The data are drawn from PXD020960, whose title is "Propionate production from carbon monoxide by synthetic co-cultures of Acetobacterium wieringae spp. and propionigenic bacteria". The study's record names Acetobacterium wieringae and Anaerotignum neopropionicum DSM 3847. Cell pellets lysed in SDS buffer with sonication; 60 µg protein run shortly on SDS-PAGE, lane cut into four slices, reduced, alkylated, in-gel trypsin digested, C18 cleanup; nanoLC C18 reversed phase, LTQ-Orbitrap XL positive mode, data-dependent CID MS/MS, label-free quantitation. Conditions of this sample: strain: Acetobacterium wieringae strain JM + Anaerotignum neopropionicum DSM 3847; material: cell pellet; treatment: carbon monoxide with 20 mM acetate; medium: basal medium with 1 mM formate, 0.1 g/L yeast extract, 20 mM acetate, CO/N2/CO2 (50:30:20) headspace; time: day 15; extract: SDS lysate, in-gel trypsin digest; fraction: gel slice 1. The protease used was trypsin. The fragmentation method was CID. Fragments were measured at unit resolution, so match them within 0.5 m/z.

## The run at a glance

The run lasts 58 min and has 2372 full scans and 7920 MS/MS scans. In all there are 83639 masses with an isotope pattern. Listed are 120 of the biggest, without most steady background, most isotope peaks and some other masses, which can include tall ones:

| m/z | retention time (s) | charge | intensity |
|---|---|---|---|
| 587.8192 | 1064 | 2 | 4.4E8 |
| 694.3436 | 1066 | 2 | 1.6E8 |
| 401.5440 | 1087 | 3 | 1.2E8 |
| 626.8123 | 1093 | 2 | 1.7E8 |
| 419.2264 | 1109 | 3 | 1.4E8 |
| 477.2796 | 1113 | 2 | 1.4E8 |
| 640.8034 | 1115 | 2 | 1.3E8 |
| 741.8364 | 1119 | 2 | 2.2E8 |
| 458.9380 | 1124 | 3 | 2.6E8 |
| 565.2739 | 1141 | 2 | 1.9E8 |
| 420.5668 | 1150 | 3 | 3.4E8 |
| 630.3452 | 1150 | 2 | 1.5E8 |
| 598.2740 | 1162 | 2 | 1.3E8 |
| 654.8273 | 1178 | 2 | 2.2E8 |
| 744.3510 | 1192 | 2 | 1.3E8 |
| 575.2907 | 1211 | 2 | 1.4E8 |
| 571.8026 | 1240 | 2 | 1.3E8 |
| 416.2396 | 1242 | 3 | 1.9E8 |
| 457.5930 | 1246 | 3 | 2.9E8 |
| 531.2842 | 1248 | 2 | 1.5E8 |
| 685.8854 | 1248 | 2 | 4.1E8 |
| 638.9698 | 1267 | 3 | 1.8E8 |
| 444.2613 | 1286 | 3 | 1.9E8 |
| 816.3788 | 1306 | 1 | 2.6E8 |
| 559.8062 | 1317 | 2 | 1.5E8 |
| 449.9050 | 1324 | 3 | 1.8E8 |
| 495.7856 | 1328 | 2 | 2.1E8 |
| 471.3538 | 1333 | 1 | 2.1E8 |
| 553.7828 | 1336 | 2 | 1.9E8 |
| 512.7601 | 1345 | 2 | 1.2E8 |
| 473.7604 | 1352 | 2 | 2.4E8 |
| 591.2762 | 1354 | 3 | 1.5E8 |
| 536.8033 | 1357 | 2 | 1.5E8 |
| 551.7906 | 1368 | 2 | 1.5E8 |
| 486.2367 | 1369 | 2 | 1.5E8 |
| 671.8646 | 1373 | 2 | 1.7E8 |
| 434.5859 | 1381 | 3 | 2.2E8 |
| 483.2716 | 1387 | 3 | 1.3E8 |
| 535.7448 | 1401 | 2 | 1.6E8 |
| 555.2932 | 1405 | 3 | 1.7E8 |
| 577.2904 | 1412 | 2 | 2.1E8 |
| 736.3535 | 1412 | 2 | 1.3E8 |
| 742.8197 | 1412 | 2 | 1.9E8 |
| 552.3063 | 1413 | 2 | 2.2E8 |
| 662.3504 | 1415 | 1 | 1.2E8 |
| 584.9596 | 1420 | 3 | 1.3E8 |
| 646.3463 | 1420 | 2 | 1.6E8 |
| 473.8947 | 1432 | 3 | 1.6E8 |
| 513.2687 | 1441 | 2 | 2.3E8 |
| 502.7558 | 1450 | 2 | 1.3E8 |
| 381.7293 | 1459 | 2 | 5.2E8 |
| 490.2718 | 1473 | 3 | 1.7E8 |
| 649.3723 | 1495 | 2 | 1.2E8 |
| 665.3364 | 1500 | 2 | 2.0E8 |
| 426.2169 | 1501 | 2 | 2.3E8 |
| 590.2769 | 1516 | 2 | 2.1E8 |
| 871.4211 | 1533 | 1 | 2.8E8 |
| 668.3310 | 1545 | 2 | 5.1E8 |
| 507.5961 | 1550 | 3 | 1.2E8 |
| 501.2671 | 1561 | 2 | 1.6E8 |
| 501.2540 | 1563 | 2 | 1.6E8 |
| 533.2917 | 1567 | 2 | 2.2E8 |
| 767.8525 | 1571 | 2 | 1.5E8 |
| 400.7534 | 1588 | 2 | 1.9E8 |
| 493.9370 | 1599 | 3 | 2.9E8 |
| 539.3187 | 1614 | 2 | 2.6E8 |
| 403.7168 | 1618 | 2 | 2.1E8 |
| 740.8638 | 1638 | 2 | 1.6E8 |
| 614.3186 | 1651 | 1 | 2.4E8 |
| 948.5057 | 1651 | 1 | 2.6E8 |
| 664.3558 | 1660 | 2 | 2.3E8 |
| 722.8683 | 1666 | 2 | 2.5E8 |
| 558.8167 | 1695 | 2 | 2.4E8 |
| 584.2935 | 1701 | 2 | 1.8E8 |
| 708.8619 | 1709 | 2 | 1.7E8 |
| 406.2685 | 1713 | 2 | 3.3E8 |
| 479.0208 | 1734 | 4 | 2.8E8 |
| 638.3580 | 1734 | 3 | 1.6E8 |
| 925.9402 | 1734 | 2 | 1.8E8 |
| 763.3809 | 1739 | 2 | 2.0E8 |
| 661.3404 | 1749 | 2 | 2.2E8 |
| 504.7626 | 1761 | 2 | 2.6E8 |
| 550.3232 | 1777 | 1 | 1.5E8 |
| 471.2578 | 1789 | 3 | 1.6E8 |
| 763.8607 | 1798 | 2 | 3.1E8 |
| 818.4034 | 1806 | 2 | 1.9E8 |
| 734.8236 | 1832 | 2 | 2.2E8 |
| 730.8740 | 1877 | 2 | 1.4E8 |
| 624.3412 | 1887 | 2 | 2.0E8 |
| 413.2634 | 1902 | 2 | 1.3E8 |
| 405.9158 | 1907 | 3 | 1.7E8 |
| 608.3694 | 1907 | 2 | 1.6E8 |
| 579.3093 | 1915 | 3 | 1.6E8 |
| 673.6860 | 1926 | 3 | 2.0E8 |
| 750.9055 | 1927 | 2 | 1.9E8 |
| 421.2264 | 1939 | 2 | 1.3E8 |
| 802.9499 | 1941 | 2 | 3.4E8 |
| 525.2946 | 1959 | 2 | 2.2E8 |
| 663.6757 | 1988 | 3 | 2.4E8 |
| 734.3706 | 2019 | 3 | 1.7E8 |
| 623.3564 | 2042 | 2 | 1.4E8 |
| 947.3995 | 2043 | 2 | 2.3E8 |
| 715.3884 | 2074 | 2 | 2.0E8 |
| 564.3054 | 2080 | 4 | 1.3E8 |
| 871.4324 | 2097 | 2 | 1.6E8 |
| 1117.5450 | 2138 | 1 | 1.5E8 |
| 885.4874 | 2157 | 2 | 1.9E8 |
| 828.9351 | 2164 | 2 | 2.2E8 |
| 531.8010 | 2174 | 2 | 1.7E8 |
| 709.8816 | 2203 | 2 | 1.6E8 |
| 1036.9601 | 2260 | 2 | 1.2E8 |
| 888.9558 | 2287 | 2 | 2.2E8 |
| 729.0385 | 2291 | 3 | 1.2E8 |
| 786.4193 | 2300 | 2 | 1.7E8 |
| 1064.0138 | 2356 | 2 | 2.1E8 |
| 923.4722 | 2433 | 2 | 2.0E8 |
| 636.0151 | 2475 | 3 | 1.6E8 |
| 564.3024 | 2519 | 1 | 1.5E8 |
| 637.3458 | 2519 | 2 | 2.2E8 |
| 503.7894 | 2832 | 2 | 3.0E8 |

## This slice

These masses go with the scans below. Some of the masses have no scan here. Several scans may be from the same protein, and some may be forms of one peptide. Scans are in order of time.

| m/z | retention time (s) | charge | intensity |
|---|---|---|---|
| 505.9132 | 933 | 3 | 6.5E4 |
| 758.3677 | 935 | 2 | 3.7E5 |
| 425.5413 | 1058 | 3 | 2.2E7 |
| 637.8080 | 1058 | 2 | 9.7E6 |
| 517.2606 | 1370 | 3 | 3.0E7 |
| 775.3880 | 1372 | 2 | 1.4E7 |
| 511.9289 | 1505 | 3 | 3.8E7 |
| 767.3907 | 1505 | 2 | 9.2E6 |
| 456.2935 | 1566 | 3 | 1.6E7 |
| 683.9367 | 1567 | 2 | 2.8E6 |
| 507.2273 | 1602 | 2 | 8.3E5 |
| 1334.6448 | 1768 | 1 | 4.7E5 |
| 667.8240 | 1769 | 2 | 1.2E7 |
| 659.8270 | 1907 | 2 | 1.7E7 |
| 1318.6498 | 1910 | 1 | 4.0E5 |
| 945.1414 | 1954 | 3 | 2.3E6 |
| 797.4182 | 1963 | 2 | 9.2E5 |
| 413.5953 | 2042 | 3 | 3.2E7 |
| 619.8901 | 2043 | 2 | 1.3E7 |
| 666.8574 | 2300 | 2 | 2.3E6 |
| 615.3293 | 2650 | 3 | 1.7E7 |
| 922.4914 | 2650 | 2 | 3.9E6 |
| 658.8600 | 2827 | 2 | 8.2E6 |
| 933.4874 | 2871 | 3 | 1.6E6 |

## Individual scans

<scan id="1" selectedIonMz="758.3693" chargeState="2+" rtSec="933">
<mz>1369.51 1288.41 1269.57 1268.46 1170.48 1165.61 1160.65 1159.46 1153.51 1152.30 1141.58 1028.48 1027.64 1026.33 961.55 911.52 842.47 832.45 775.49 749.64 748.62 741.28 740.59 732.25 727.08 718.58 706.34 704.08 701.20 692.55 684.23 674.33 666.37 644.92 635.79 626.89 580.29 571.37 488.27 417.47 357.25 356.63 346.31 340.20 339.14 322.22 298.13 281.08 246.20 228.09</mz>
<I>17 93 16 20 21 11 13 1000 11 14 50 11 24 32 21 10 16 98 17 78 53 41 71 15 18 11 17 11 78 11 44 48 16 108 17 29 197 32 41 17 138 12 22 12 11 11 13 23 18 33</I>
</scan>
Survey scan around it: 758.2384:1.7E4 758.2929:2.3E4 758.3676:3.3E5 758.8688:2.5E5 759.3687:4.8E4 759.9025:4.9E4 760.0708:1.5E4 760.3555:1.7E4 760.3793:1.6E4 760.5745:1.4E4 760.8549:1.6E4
What each peak is: [(346.31, "y3+ +AQK"), (488.27, "y5+ +AA"), (674.33, "y7+ +GE"), (832.45, "y9+ +GT"), (961.55, "y10+ +E"), (1159.46, "y12+ +PT"), (580.29, "y12++"), (1288.41, "y13+ +E"), (644.92, "y13++"), (701.20, "y14++ +L"), (228.09, "b2+ +NL"), (357.25, "b3+ +E"), (684.23, "b6+ +PTE"), (741.28, "b7+ +G"), (1170.48, "b12+"), (1141.58, "y12-H2O+"), (571.37, "y12-H2O++"), (1160.65, "y12+ iso1")]
Peptide matches:
1) NLEPTEGTGEAAAQK	0.99
Protein: Stage V sporulation protein D (spoVD_2, A0A136WFL1, Anaerotignum neopropionicum)

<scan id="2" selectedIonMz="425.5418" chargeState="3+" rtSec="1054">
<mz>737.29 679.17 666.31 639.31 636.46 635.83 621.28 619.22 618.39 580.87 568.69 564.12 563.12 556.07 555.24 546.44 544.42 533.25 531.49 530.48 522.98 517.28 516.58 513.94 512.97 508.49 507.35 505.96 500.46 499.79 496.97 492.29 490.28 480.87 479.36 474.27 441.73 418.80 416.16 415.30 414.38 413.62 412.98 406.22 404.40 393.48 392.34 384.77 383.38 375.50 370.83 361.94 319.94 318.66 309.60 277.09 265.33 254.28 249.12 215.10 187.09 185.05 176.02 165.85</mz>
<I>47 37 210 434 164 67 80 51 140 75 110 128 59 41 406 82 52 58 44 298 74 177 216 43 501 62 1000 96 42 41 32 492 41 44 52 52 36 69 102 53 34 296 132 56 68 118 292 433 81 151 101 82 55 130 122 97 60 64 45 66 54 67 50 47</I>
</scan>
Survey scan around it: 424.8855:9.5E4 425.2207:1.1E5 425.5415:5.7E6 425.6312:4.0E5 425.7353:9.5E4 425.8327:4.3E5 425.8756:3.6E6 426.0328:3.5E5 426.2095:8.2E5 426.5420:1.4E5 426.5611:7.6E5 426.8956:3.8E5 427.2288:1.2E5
What each peak is: [(265.33, "y2+ +VM[+15.9949]"), (507.35, "y4+ +NK"), (636.46, "y5+ +E"), (318.66, "y5++"), (392.34, "y6++ +F"), (639.31, "b5+"), (384.77, "b6++ +E"), (505.96, "b8++ +NK"), (555.24, "b9++ +V"), (370.83, "b9+++"), (383.38, "y6-H2O++"), (474.27, "b4-H2O+"), (546.44, "b9-H2O++"), (492.29, "b4+ or y8++"), (508.49, "y4+ iso1")]
Peptide matches:
1) KYAEFENKVM[+15.9949]	0.99
Protein: 3-deoxy-7-phosphoheptulonate synthase (aroF, A0A1F2PIE3, Acetobacterium wieringae)

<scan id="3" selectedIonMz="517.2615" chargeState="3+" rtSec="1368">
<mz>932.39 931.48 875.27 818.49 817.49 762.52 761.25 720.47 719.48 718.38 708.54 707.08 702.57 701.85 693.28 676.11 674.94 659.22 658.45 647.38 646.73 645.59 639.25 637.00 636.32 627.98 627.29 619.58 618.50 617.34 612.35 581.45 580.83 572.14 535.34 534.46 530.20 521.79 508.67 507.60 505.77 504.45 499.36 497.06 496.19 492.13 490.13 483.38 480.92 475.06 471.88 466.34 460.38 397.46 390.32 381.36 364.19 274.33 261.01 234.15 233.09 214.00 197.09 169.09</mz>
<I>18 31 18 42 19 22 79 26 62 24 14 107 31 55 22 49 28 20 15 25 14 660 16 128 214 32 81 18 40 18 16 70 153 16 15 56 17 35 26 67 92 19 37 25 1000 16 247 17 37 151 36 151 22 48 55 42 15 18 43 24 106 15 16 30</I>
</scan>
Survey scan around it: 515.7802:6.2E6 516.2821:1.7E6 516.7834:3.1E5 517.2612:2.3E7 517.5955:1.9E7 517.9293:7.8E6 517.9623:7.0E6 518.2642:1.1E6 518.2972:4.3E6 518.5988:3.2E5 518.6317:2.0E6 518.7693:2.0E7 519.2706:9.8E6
What each peak is: [(534.46, "y4+"), (647.38, "y5+ +I"), (381.36, "y6++ +N"), (931.48, "y8+ +GL"), (466.34, "y8++"), (580.83, "y10++ +TQ"), (645.59, "y11++ +E"), (701.85, "y12++ +I"), (261.01, "b2+ +M[+15.9949]I"), (390.32, "b3+ +E"), (636.32, "y11-H2O++"), (233.09, "a2+"), (535.34, "y4+ iso1"), (932.39, "y8+ iso1")]
Peptide matches:
1) M[+15.9949]IETQGLNIHYSK	0.99
Protein: 3-deoxy-7-phosphoheptulonate synthase (aroF, A0A1F2PIE3, Acetobacterium wieringae)

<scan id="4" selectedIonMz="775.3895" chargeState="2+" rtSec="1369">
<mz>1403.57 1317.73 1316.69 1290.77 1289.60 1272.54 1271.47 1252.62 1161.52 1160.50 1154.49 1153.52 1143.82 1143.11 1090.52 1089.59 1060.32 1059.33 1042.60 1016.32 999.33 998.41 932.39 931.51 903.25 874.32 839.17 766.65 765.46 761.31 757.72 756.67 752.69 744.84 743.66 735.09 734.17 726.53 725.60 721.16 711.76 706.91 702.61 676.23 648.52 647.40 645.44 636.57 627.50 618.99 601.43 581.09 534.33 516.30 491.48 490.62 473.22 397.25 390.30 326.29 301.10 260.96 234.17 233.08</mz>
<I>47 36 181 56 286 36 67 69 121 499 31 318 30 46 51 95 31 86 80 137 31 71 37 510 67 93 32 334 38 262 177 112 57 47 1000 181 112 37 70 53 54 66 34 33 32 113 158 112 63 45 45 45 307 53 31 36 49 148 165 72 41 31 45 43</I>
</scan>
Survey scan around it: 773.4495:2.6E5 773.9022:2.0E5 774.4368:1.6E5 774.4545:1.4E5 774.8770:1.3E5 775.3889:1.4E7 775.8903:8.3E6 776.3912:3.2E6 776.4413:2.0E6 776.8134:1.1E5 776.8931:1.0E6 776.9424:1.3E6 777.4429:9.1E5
Same neutral mass as scan 3, in a different charge state and at about the same time. Shared peaks include scan 3's b2+, b3+, y4+, y5+, y8+ and y11++.
What each peak is: [(234.17, "y2+ +SK"), (397.25, "y3+ +Y"), (534.33, "y4+ +H"), (647.40, "y5+ +I"), (761.31, "y6+ +N"), (874.32, "y7+ +L"), (931.51, "y8+ +G"), (1059.33, "y9+ +Q"), (1160.50, "y10+ +T"), (1289.60, "y11+ +E"), (645.44, "y11++"), (260.96, "b2+ +M[+15.9949]I"), (390.30, "b3+ +E"), (676.23, "b6+ +TQG"), (903.25, "b8+ +LN"), (1016.32, "b9+ +I"), (1153.52, "b10+ +H"), (1316.69, "b11+ +Y"), (1403.57, "b12+ +S"), (516.30, "y4-H2O+"), (1042.60, "y9-NH3+"), (1271.47, "y11-H2O+"), (636.57, "y11-H2O++"), (473.22, "b4-H2O+"), (998.41, "b9-H2O+"), (233.08, "a2+"), (766.65, "precursor-H2O++"), (648.52, "y5+ iso1"), (932.39, "y8+ iso1"), (1060.32, "y9+ iso1"), (1154.49, "b10+ iso1"), (1161.52, "y10+ iso1"), (1290.77, "y11+ iso1"), (1317.73, "b11+ iso1")]
Peptide matches:
1) M[+15.9949]IETQGLNIHYSK	0.99
Protein: 3-deoxy-7-phosphoheptulonate synthase (aroF, A0A1F2PIE3, Acetobacterium wieringae)

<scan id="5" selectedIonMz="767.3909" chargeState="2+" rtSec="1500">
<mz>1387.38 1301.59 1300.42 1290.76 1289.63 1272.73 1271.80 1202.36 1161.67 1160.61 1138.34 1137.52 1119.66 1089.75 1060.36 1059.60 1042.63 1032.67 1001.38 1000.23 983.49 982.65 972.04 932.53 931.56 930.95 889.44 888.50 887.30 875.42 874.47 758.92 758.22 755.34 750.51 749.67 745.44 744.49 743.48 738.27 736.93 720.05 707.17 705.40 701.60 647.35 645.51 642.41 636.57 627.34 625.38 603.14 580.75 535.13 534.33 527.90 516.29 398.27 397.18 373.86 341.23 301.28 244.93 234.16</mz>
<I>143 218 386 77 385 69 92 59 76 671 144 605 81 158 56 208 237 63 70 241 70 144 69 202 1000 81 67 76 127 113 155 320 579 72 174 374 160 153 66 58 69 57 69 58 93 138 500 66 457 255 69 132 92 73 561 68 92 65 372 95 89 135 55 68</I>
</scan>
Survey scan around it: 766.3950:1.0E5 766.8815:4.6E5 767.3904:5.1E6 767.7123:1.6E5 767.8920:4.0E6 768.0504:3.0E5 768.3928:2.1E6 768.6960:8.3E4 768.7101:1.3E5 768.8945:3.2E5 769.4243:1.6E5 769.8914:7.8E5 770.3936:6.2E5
Compared with scan 3, this peptide measures about 16.00 Da lighter. Recurring here: that scan's y4+, y5+, y8+, y10++ and y11++.
What each peak is: [(234.16, "y2+ +SK"), (397.18, "y3+ +Y"), (534.33, "y4+ +H"), (647.35, "y5+ +I"), (874.47, "y7+ +LN"), (931.56, "y8+ +G"), (1059.60, "y9+ +Q"), (1160.61, "y10+ +T"), (580.75, "y10++"), (1289.63, "y11+ +E"), (645.51, "y11++"), (603.14, "b5+"), (887.30, "b8+ +GLN"), (1137.52, "b10+ +IH"), (516.29, "y4-H2O+"), (743.48, "y6-H2O+"), (755.34, "b7-H2O+"), (758.22, "precursor-H2O++"), (398.27, "y3+ iso1"), (535.13, "y4+ iso1"), (888.50, "b8+ iso1"), (932.53, "y8+ iso1"), (1138.34, "b10+ iso1"), (1161.67, "y10+ iso1"), (1290.76, "y11+ iso1")]
Peptide matches:
1) MIETQGLNIHYSK	0.99
Protein: 3-deoxy-7-phosphoheptulonate synthase (aroF, A0A1F2PIE3, Acetobacterium wieringae)

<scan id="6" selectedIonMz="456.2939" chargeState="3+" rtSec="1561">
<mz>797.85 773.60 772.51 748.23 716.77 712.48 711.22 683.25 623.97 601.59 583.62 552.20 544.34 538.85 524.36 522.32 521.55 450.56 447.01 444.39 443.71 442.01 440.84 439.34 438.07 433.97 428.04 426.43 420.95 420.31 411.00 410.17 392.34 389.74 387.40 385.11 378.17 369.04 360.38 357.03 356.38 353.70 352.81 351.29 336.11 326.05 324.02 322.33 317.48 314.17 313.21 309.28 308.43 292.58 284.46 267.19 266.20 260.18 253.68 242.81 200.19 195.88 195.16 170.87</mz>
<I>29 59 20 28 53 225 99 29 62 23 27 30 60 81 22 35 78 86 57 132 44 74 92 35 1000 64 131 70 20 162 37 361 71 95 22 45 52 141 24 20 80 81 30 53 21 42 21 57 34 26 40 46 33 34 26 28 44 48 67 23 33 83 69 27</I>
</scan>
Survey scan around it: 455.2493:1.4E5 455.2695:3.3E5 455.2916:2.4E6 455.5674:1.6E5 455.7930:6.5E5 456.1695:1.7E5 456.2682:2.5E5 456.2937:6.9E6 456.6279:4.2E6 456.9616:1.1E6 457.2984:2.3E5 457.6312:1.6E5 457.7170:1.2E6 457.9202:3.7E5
What each peak is: [(260.18, "y2+ +LK"), (356.38, "y6++"), (428.04, "b4+"), (410.17, "b4-H2O+"), (450.56, "precursor-H2O+++"), (411.00, "b4-H2O+ iso1")]
Peptide matches:
1) ELGKIDKPILLK	0.90
Protein: 3-deoxy-7-phosphoheptulonate synthase (aroF, A0A1F2PIE3, Acetobacterium wieringae)

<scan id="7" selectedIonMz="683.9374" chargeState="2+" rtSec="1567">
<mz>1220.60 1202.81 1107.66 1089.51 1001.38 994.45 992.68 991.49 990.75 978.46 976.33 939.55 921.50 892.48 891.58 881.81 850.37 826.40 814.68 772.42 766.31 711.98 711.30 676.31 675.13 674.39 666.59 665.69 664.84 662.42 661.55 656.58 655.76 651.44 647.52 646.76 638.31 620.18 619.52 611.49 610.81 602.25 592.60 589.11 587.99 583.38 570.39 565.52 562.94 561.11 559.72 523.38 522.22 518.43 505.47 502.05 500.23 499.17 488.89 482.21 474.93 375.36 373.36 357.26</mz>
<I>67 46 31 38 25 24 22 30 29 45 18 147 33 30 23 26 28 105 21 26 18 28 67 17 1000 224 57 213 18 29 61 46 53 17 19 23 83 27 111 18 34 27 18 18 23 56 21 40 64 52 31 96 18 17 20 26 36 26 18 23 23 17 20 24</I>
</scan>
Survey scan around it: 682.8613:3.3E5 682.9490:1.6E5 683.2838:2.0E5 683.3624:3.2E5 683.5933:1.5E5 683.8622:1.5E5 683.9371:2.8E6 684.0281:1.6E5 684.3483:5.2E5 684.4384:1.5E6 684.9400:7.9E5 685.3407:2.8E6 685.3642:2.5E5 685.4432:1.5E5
What each peak is: [(373.36, "y3+ +LLK"), (583.38, "y5+ +PI"), (711.30, "y6+ +K"), (826.40, "y7+ +D"), (939.55, "y8+ +I"), (619.52, "y11++ +LGK"), (994.45, "b9+"), (921.50, "y8-H2O+"), (523.38, "b5-H2O+"), (638.31, "b6-H2O+"), (1089.51, "b10-H2O+"), (1202.81, "b11-H2O+"), (675.13, "precursor-H2O++")]
Peptide matches:
1) ELGKIDKPILLK	0.99
Protein: 3-deoxy-7-phosphoheptulonate synthase (aroF, A0A1F2PIE3, Acetobacterium wieringae)

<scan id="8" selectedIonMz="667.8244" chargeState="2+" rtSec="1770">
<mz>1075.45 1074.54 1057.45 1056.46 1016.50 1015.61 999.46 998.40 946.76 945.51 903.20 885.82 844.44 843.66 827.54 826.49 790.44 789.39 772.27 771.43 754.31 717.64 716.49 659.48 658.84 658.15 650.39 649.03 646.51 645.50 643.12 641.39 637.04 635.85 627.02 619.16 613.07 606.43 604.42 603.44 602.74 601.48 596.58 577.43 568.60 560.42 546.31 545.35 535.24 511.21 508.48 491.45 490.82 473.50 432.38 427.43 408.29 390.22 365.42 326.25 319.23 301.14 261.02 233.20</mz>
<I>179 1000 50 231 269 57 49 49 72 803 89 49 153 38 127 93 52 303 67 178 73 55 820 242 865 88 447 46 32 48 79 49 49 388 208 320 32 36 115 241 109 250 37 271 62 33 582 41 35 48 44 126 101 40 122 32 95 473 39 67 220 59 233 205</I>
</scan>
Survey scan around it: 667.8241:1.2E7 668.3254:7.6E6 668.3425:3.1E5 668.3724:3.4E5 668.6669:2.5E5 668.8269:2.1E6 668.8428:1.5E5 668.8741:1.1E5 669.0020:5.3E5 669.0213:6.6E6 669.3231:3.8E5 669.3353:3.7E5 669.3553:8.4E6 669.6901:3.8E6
Relative to scan 3, this peptide measures about 215.13 Da lighter. The peaks in common include scan 3's b2+ and b3+. Shifted by that mass: that scan's y4+ to 319.23 (y2+ here), y5+ to 432.38 (y3+ here), y8+ to 716.49 (y6+ here).
What each peak is: [(319.23, "y2+ +HY"), (432.38, "y3+ +I"), (546.31, "y4+ +N"), (716.49, "y6+ +GL"), (844.44, "y7+ +Q"), (945.51, "y8+ +T"), (1074.54, "y9+ +E"), (261.02, "b2+ +M[+15.9949]I"), (390.22, "b3+ +E"), (491.45, "b4+ +T"), (619.16, "b5+ +Q"), (789.39, "b7+ +GL"), (1016.50, "b9+ +NI"), (577.43, "b10++ +H"), (301.14, "y2-H2O+"), (641.39, "y5-H2O+"), (826.49, "y7-H2O+"), (1056.46, "y9-H2O+"), (771.43, "b7-H2O+"), (233.20, "a2+"), (658.84, "precursor-H2O++"), (717.64, "y6+ iso1"), (772.27, "b7-H2O+ iso1"), (790.44, "b7+ iso1"), (1075.45, "y9+ iso1")]
Peptide matches:
1) M[+15.9949]IETQGLNIHY	0.99
Protein: 3-deoxy-7-phosphoheptulonate synthase (aroF, A0A1F2PIE3, Acetobacterium wieringae)

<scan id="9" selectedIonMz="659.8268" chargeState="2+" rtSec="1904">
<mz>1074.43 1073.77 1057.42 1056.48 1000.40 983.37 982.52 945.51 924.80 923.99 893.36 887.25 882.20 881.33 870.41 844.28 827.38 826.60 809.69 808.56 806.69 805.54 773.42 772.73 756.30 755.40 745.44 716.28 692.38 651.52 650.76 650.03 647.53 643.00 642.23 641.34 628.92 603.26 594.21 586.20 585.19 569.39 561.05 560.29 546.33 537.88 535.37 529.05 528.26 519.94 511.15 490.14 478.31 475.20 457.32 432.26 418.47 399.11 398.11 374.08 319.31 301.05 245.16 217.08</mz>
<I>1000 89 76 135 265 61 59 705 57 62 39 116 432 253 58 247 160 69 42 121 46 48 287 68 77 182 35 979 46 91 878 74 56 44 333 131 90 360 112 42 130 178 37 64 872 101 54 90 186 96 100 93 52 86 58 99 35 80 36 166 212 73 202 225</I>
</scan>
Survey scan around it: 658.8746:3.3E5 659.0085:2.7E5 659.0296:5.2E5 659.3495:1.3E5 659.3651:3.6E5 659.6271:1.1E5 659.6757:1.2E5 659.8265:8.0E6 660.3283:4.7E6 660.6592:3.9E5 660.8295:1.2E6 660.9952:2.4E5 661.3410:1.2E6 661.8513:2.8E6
Relative to scan 8, the neutral mass is about 16.00 Da lighter. Recurring here: scan 8's y2+, y3+, y4+, y6+, y7+, y8+ and y9+. Moved by the same mass: scan 8's b2+ to 245.16, b3+ to 374.08, b4+ to 475.20, b5+ to 603.26, b7+ to 773.42.
What each peak is: [(319.31, "y2+ +HY"), (432.26, "y3+ +I"), (546.33, "y4+ +N"), (716.28, "y6+ +GL"), (844.28, "y7+ +Q"), (945.51, "y8+ +T"), (1074.43, "y9+ +E"), (537.88, "y9++"), (594.21, "y10++ +I"), (245.16, "b2+ +MI"), (374.08, "b3+ +E"), (475.20, "b4+ +T"), (603.26, "b5+ +Q"), (773.42, "b7+ +GL"), (887.25, "b8+ +N"), (1000.40, "b9+ +I"), (569.39, "b10++ +H"), (301.05, "y2-H2O+"), (528.26, "y4-H2O+"), (827.38, "y7-NH3+"), (1056.48, "y9-H2O+"), (457.32, "b4-H2O+"), (585.19, "b5-H2O+"), (755.40, "b7-H2O+"), (870.41, "b8-NH3+"), (982.52, "b9-H2O+"), (983.37, "b9-NH3+"), (217.08, "a2+"), (642.23, "b6-H2O+ or y5-NH3+"), (650.76, "precursor-H2O++")]
Peptide matches:
1) MIETQGLNIHY	0.99
Protein: 3-deoxy-7-phosphoheptulonate synthase (aroF, A0A1F2PIE3, Acetobacterium wieringae)

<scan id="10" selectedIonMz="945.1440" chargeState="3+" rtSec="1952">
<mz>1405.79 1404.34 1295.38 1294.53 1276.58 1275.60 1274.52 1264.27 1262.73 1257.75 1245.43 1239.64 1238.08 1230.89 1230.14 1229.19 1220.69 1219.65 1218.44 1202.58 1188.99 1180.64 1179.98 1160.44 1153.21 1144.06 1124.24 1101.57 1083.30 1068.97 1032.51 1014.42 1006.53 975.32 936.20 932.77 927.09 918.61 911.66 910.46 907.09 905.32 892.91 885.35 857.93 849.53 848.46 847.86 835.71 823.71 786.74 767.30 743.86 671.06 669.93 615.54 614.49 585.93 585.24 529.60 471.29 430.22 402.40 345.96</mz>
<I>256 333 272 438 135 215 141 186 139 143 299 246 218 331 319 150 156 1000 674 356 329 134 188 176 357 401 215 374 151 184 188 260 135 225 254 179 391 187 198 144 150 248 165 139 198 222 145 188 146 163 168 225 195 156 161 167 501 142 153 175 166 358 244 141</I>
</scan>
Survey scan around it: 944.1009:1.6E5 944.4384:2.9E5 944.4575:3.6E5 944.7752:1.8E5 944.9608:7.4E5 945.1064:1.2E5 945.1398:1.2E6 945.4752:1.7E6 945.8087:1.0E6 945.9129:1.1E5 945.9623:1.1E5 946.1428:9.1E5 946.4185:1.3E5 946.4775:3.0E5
What each peak is: [(430.22, "y4+"), (1014.42, "y9+"), (1101.57, "y10+ +S"), (1230.89, "y11+ +E"), (1032.51, "b10+"), (1160.44, "b12+ +AG"), (1257.75, "b13+ +P"), (910.46, "b18++"), (1153.21, "b22++"), (1202.58, "b23++ +V"), (1238.08, "b24++ +A"), (1294.53, "b25++ +I"), (743.86, "b15-H2O++"), (1144.06, "b22-H2O++"), (1229.19, "b24-H2O++"), (885.35, "b9+ or y8+"), (975.32, "y18++ or b19++")]
Peptide matches:
1) KIGEGTISVM[+15.9949]AGPC[+57.0215]SVESEEQVVAIAR	0.99
Protein: 3-deoxy-7-phosphoheptulonate synthase (aroF, A0A1F2PIE3, Acetobacterium wieringae)

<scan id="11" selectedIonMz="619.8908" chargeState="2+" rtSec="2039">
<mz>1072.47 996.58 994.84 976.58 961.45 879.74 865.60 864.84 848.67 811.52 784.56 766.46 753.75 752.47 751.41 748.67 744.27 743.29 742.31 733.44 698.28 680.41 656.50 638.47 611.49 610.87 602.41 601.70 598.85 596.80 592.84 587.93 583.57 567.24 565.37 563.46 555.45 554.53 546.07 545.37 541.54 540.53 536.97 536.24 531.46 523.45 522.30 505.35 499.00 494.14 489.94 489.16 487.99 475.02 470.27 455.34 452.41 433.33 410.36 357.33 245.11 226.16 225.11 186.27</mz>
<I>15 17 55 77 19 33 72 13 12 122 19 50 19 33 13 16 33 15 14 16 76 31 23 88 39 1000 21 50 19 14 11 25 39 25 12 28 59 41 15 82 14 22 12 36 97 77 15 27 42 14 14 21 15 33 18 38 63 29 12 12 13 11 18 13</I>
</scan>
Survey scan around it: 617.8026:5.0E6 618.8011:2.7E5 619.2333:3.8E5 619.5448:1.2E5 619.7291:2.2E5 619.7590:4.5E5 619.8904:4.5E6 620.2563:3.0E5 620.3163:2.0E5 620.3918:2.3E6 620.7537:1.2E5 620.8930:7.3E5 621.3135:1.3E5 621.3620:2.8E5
Compared with scan 7, this peptide measures about 128.09 Da lighter. Shifted by that mass, divided by the ion's charge: that scan's y5+ to 455.34 (y4+ here), y6+ to 583.57 (y5+ here), y8+ to 811.52 (y7+ here), y11++ to 555.45 (y10++ here).
What each peak is: [(455.34, "y4+"), (583.57, "y5+ +K"), (811.52, "y7+ +ID"), (499.00, "y9++ +GK"), (555.45, "y10++ +L"), (656.50, "b6+"), (680.41, "y6-H2O+"), (523.45, "b5-H2O+"), (638.47, "b6-H2O+"), (766.46, "b7-H2O+"), (976.58, "b9-H2O+"), (545.37, "b10-H2O++"), (610.87, "precursor-H2O++")]
Peptide matches:
1) ELGKIDKPILL	0.99
Protein: 3-deoxy-7-phosphoheptulonate synthase (aroF, A0A1F2PIE3, Acetobacterium wieringae)

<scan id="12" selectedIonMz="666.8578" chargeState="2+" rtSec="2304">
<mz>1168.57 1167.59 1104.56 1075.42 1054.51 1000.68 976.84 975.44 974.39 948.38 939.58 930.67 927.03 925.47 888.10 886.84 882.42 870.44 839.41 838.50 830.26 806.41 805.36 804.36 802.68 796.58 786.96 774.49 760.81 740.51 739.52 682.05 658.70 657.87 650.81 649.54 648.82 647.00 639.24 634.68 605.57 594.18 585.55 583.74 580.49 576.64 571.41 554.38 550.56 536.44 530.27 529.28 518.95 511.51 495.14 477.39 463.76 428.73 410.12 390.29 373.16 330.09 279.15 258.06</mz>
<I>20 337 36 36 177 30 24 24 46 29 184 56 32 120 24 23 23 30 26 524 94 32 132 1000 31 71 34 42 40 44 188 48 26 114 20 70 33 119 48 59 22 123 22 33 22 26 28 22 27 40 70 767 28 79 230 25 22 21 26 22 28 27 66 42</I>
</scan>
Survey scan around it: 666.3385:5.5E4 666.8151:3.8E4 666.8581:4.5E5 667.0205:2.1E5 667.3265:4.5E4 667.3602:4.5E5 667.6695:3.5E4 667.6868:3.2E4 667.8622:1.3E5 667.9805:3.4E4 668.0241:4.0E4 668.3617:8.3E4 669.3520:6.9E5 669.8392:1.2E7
What each peak is: [(279.15, "y2+ +LM[+15.9949]"), (495.14, "y4+ +SE"), (594.18, "y5+ +V"), (804.36, "y7+ +PI"), (974.39, "y9+ +GL"), (1075.42, "y10+ +T"), (258.06, "b2+ +KE"), (529.28, "b5+ +TGL"), (739.52, "b7+ +PI"), (838.50, "b8+ +V"), (925.47, "b9+ +S"), (1054.51, "b10+ +E"), (1167.59, "b11+ +L"), (657.87, "precursor-H2O++"), (530.27, "b5+ iso1"), (740.51, "b7+ iso1"), (805.36, "y7+ iso1"), (839.41, "b8+ iso1"), (975.44, "y9+ iso1"), (1168.57, "b11+ iso1")]
Peptide matches:
1) KETGLPIVSELM[+15.9949]	0.99
Protein: 3-deoxy-7-phosphoheptulonate synthase (aroF, A0A1F2PIE3, Acetobacterium wieringae)

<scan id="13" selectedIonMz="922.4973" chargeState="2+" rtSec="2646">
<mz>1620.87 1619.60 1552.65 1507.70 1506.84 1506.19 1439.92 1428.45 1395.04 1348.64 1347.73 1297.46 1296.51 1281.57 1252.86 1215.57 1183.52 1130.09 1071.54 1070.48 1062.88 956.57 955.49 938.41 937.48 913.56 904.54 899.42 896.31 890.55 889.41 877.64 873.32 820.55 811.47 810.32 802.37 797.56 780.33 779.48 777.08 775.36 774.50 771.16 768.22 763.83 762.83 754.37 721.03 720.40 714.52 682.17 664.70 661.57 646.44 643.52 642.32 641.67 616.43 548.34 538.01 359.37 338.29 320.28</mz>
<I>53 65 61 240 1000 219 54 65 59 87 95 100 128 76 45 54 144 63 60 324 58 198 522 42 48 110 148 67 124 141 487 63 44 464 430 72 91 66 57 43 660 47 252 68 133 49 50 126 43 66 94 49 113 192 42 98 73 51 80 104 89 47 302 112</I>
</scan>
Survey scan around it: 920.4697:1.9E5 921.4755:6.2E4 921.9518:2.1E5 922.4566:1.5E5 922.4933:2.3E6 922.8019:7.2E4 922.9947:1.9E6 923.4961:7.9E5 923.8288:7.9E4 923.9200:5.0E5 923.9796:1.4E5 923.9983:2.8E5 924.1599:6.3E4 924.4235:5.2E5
What each peak is: [(955.49, "y9+"), (1070.48, "y10+ +D"), (1183.52, "y11+ +I"), (1296.51, "y12+ +I"), (1506.84, "y14+ +PI"), (338.29, "b3+ +SHL"), (548.34, "b5+ +PI"), (661.57, "b6+ +I"), (774.50, "b7+ +I"), (889.41, "b8+ +D"), (1281.57, "b12+"), (1439.92, "b14+ +TG"), (720.40, "b14++"), (777.08, "b15++ +L"), (820.55, "b16++ +S"), (937.48, "y9-H2O+"), (320.28, "b3-H2O+"), (643.52, "b6-H2O+"), (811.47, "b16-H2O++"), (754.37, "y7-NH3+ or y14++"), (913.56, "precursor-H2O++"), (775.36, "b7+ iso1"), (890.55, "b8+ iso1"), (956.57, "y9+ iso1"), (1071.54, "y10+ iso1"), (1297.46, "y12+ iso1"), (1507.70, "y14+ iso1")]
Peptide matches:
1) SHLPIIIDPSHATGLSW	0.90
Protein: 3-deoxy-7-phosphoheptulonate synthase (aroF, A0A1F2PIE3, Acetobacterium wieringae)

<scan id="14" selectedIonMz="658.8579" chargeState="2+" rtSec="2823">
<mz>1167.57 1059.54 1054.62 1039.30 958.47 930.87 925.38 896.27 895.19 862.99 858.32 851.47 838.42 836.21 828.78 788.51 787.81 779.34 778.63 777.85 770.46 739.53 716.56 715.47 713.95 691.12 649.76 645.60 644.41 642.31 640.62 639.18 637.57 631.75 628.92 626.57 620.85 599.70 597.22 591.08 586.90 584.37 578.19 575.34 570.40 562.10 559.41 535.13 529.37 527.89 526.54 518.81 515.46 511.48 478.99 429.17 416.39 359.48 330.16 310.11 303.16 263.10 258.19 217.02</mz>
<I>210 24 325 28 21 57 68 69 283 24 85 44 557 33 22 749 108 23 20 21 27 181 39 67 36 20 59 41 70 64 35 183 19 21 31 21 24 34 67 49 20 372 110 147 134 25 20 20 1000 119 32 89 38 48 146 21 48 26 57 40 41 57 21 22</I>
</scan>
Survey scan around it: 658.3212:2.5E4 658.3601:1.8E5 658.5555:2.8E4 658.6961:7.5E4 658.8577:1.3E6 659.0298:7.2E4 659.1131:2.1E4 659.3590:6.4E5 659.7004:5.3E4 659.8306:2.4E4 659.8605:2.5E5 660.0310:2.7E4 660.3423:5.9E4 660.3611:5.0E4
Against scan 12, this peptide measures about 16.00 Da lighter. Recurring here: scan 12's b2+, b5+, b7+, b8+, b9+, b10+ and b11+. Moved by the same mass: that scan's y2+ to 263.10, y4+ to 478.99, y5+ to 578.19, y7+ to 788.51, y9+ to 958.47.
What each peak is: [(263.10, "y2+ +LM"), (478.99, "y4+ +SE"), (578.19, "y5+ +V"), (788.51, "y7+ +PI"), (958.47, "y9+ +GL"), (1059.54, "y10+ +T"), (258.19, "b2+ +KE"), (529.37, "b5+ +TGL"), (739.53, "b7+ +PI"), (838.42, "b8+ +V"), (925.38, "b9+ +S"), (1054.62, "b10+ +E"), (527.89, "b10++"), (1167.57, "b11+ +L"), (584.37, "b11++"), (770.46, "y7-H2O+"), (518.81, "b10-H2O++"), (575.34, "b11-H2O++")]
Peptide matches:
1) KETGLPIVSELM	0.99
Protein: 3-deoxy-7-phosphoheptulonate synthase (aroF, A0A1F2PIE3, Acetobacterium wieringae)

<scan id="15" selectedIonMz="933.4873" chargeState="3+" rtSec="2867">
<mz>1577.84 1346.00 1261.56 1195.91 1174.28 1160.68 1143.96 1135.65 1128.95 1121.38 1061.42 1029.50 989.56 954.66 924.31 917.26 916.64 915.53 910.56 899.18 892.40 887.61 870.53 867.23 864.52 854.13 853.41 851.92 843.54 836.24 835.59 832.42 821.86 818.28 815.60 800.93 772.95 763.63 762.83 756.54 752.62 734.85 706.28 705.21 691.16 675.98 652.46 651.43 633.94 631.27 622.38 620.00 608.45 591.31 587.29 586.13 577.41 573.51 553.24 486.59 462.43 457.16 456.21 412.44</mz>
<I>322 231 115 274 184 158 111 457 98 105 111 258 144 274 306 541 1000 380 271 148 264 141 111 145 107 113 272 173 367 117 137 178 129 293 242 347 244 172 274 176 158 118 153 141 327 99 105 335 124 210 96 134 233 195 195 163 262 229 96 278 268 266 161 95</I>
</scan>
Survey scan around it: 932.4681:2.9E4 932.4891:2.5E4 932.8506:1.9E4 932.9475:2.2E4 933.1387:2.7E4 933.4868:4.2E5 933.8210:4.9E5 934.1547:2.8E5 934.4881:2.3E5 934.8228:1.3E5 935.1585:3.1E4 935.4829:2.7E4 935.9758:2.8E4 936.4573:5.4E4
What each peak is: no assignments
Peptide matches: unknown

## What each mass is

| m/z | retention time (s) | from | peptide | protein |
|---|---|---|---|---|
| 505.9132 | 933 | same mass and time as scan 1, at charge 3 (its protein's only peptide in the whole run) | NLEPTEGTGEAAAQK | Stage V sporulation protein D (A0A136WFL1) (rests on one peptide) |
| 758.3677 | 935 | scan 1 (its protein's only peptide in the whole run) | NLEPTEGTGEAAAQK | Stage V sporulation protein D (A0A136WFL1) (rests on one peptide) |
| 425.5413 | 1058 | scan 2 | KYAEFENKVM[+15.9949] | aroF |
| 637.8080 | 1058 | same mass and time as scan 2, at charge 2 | KYAEFENKVM[+15.9949] | aroF |
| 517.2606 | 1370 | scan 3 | M[+15.9949]IETQGLNIHYSK | aroF |
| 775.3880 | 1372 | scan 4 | M[+15.9949]IETQGLNIHYSK | aroF |
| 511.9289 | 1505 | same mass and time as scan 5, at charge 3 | MIETQGLNIHYSK | aroF |
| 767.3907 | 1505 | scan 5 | MIETQGLNIHYSK | aroF |
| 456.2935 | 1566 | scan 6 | ELGKIDKPILLK | aroF |
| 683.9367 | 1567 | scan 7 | ELGKIDKPILLK | aroF |
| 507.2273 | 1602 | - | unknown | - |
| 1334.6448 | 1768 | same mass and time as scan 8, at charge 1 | M[+15.9949]IETQGLNIHY | aroF |
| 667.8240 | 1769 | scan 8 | M[+15.9949]IETQGLNIHY | aroF |
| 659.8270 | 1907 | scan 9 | MIETQGLNIHY | aroF |
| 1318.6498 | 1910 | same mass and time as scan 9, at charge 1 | MIETQGLNIHY | aroF |
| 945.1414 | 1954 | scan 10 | KIGEGTISVM[+15.9949]AGPC[+57.0215]SVESEEQVVAIAR | aroF |
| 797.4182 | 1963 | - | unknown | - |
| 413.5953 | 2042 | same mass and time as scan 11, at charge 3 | ELGKIDKPILL | aroF |
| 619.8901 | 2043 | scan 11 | ELGKIDKPILL | aroF |
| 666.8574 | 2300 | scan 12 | KETGLPIVSELM[+15.9949] | aroF |
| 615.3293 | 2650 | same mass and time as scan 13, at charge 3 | SHLPIIIDPSHATGLSW | aroF |
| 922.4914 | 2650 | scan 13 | SHLPIIIDPSHATGLSW | aroF |
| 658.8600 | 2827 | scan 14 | KETGLPIVSELM | aroF |
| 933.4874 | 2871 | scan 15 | unknown | - |

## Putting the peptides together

- Scans 2, 3, 4, 5, 6, 7, 8, 9, 10, 11, 12, 13 and 14: 8 peptides of 3-deoxy-7-phosphoheptulonate synthase (aroF, A0A1F2PIE3, Acetobacterium wieringae). These scans cover residues 20-32, 89-115, 155-166, 195-206, 261-277 and 327-336 of its 336 residues.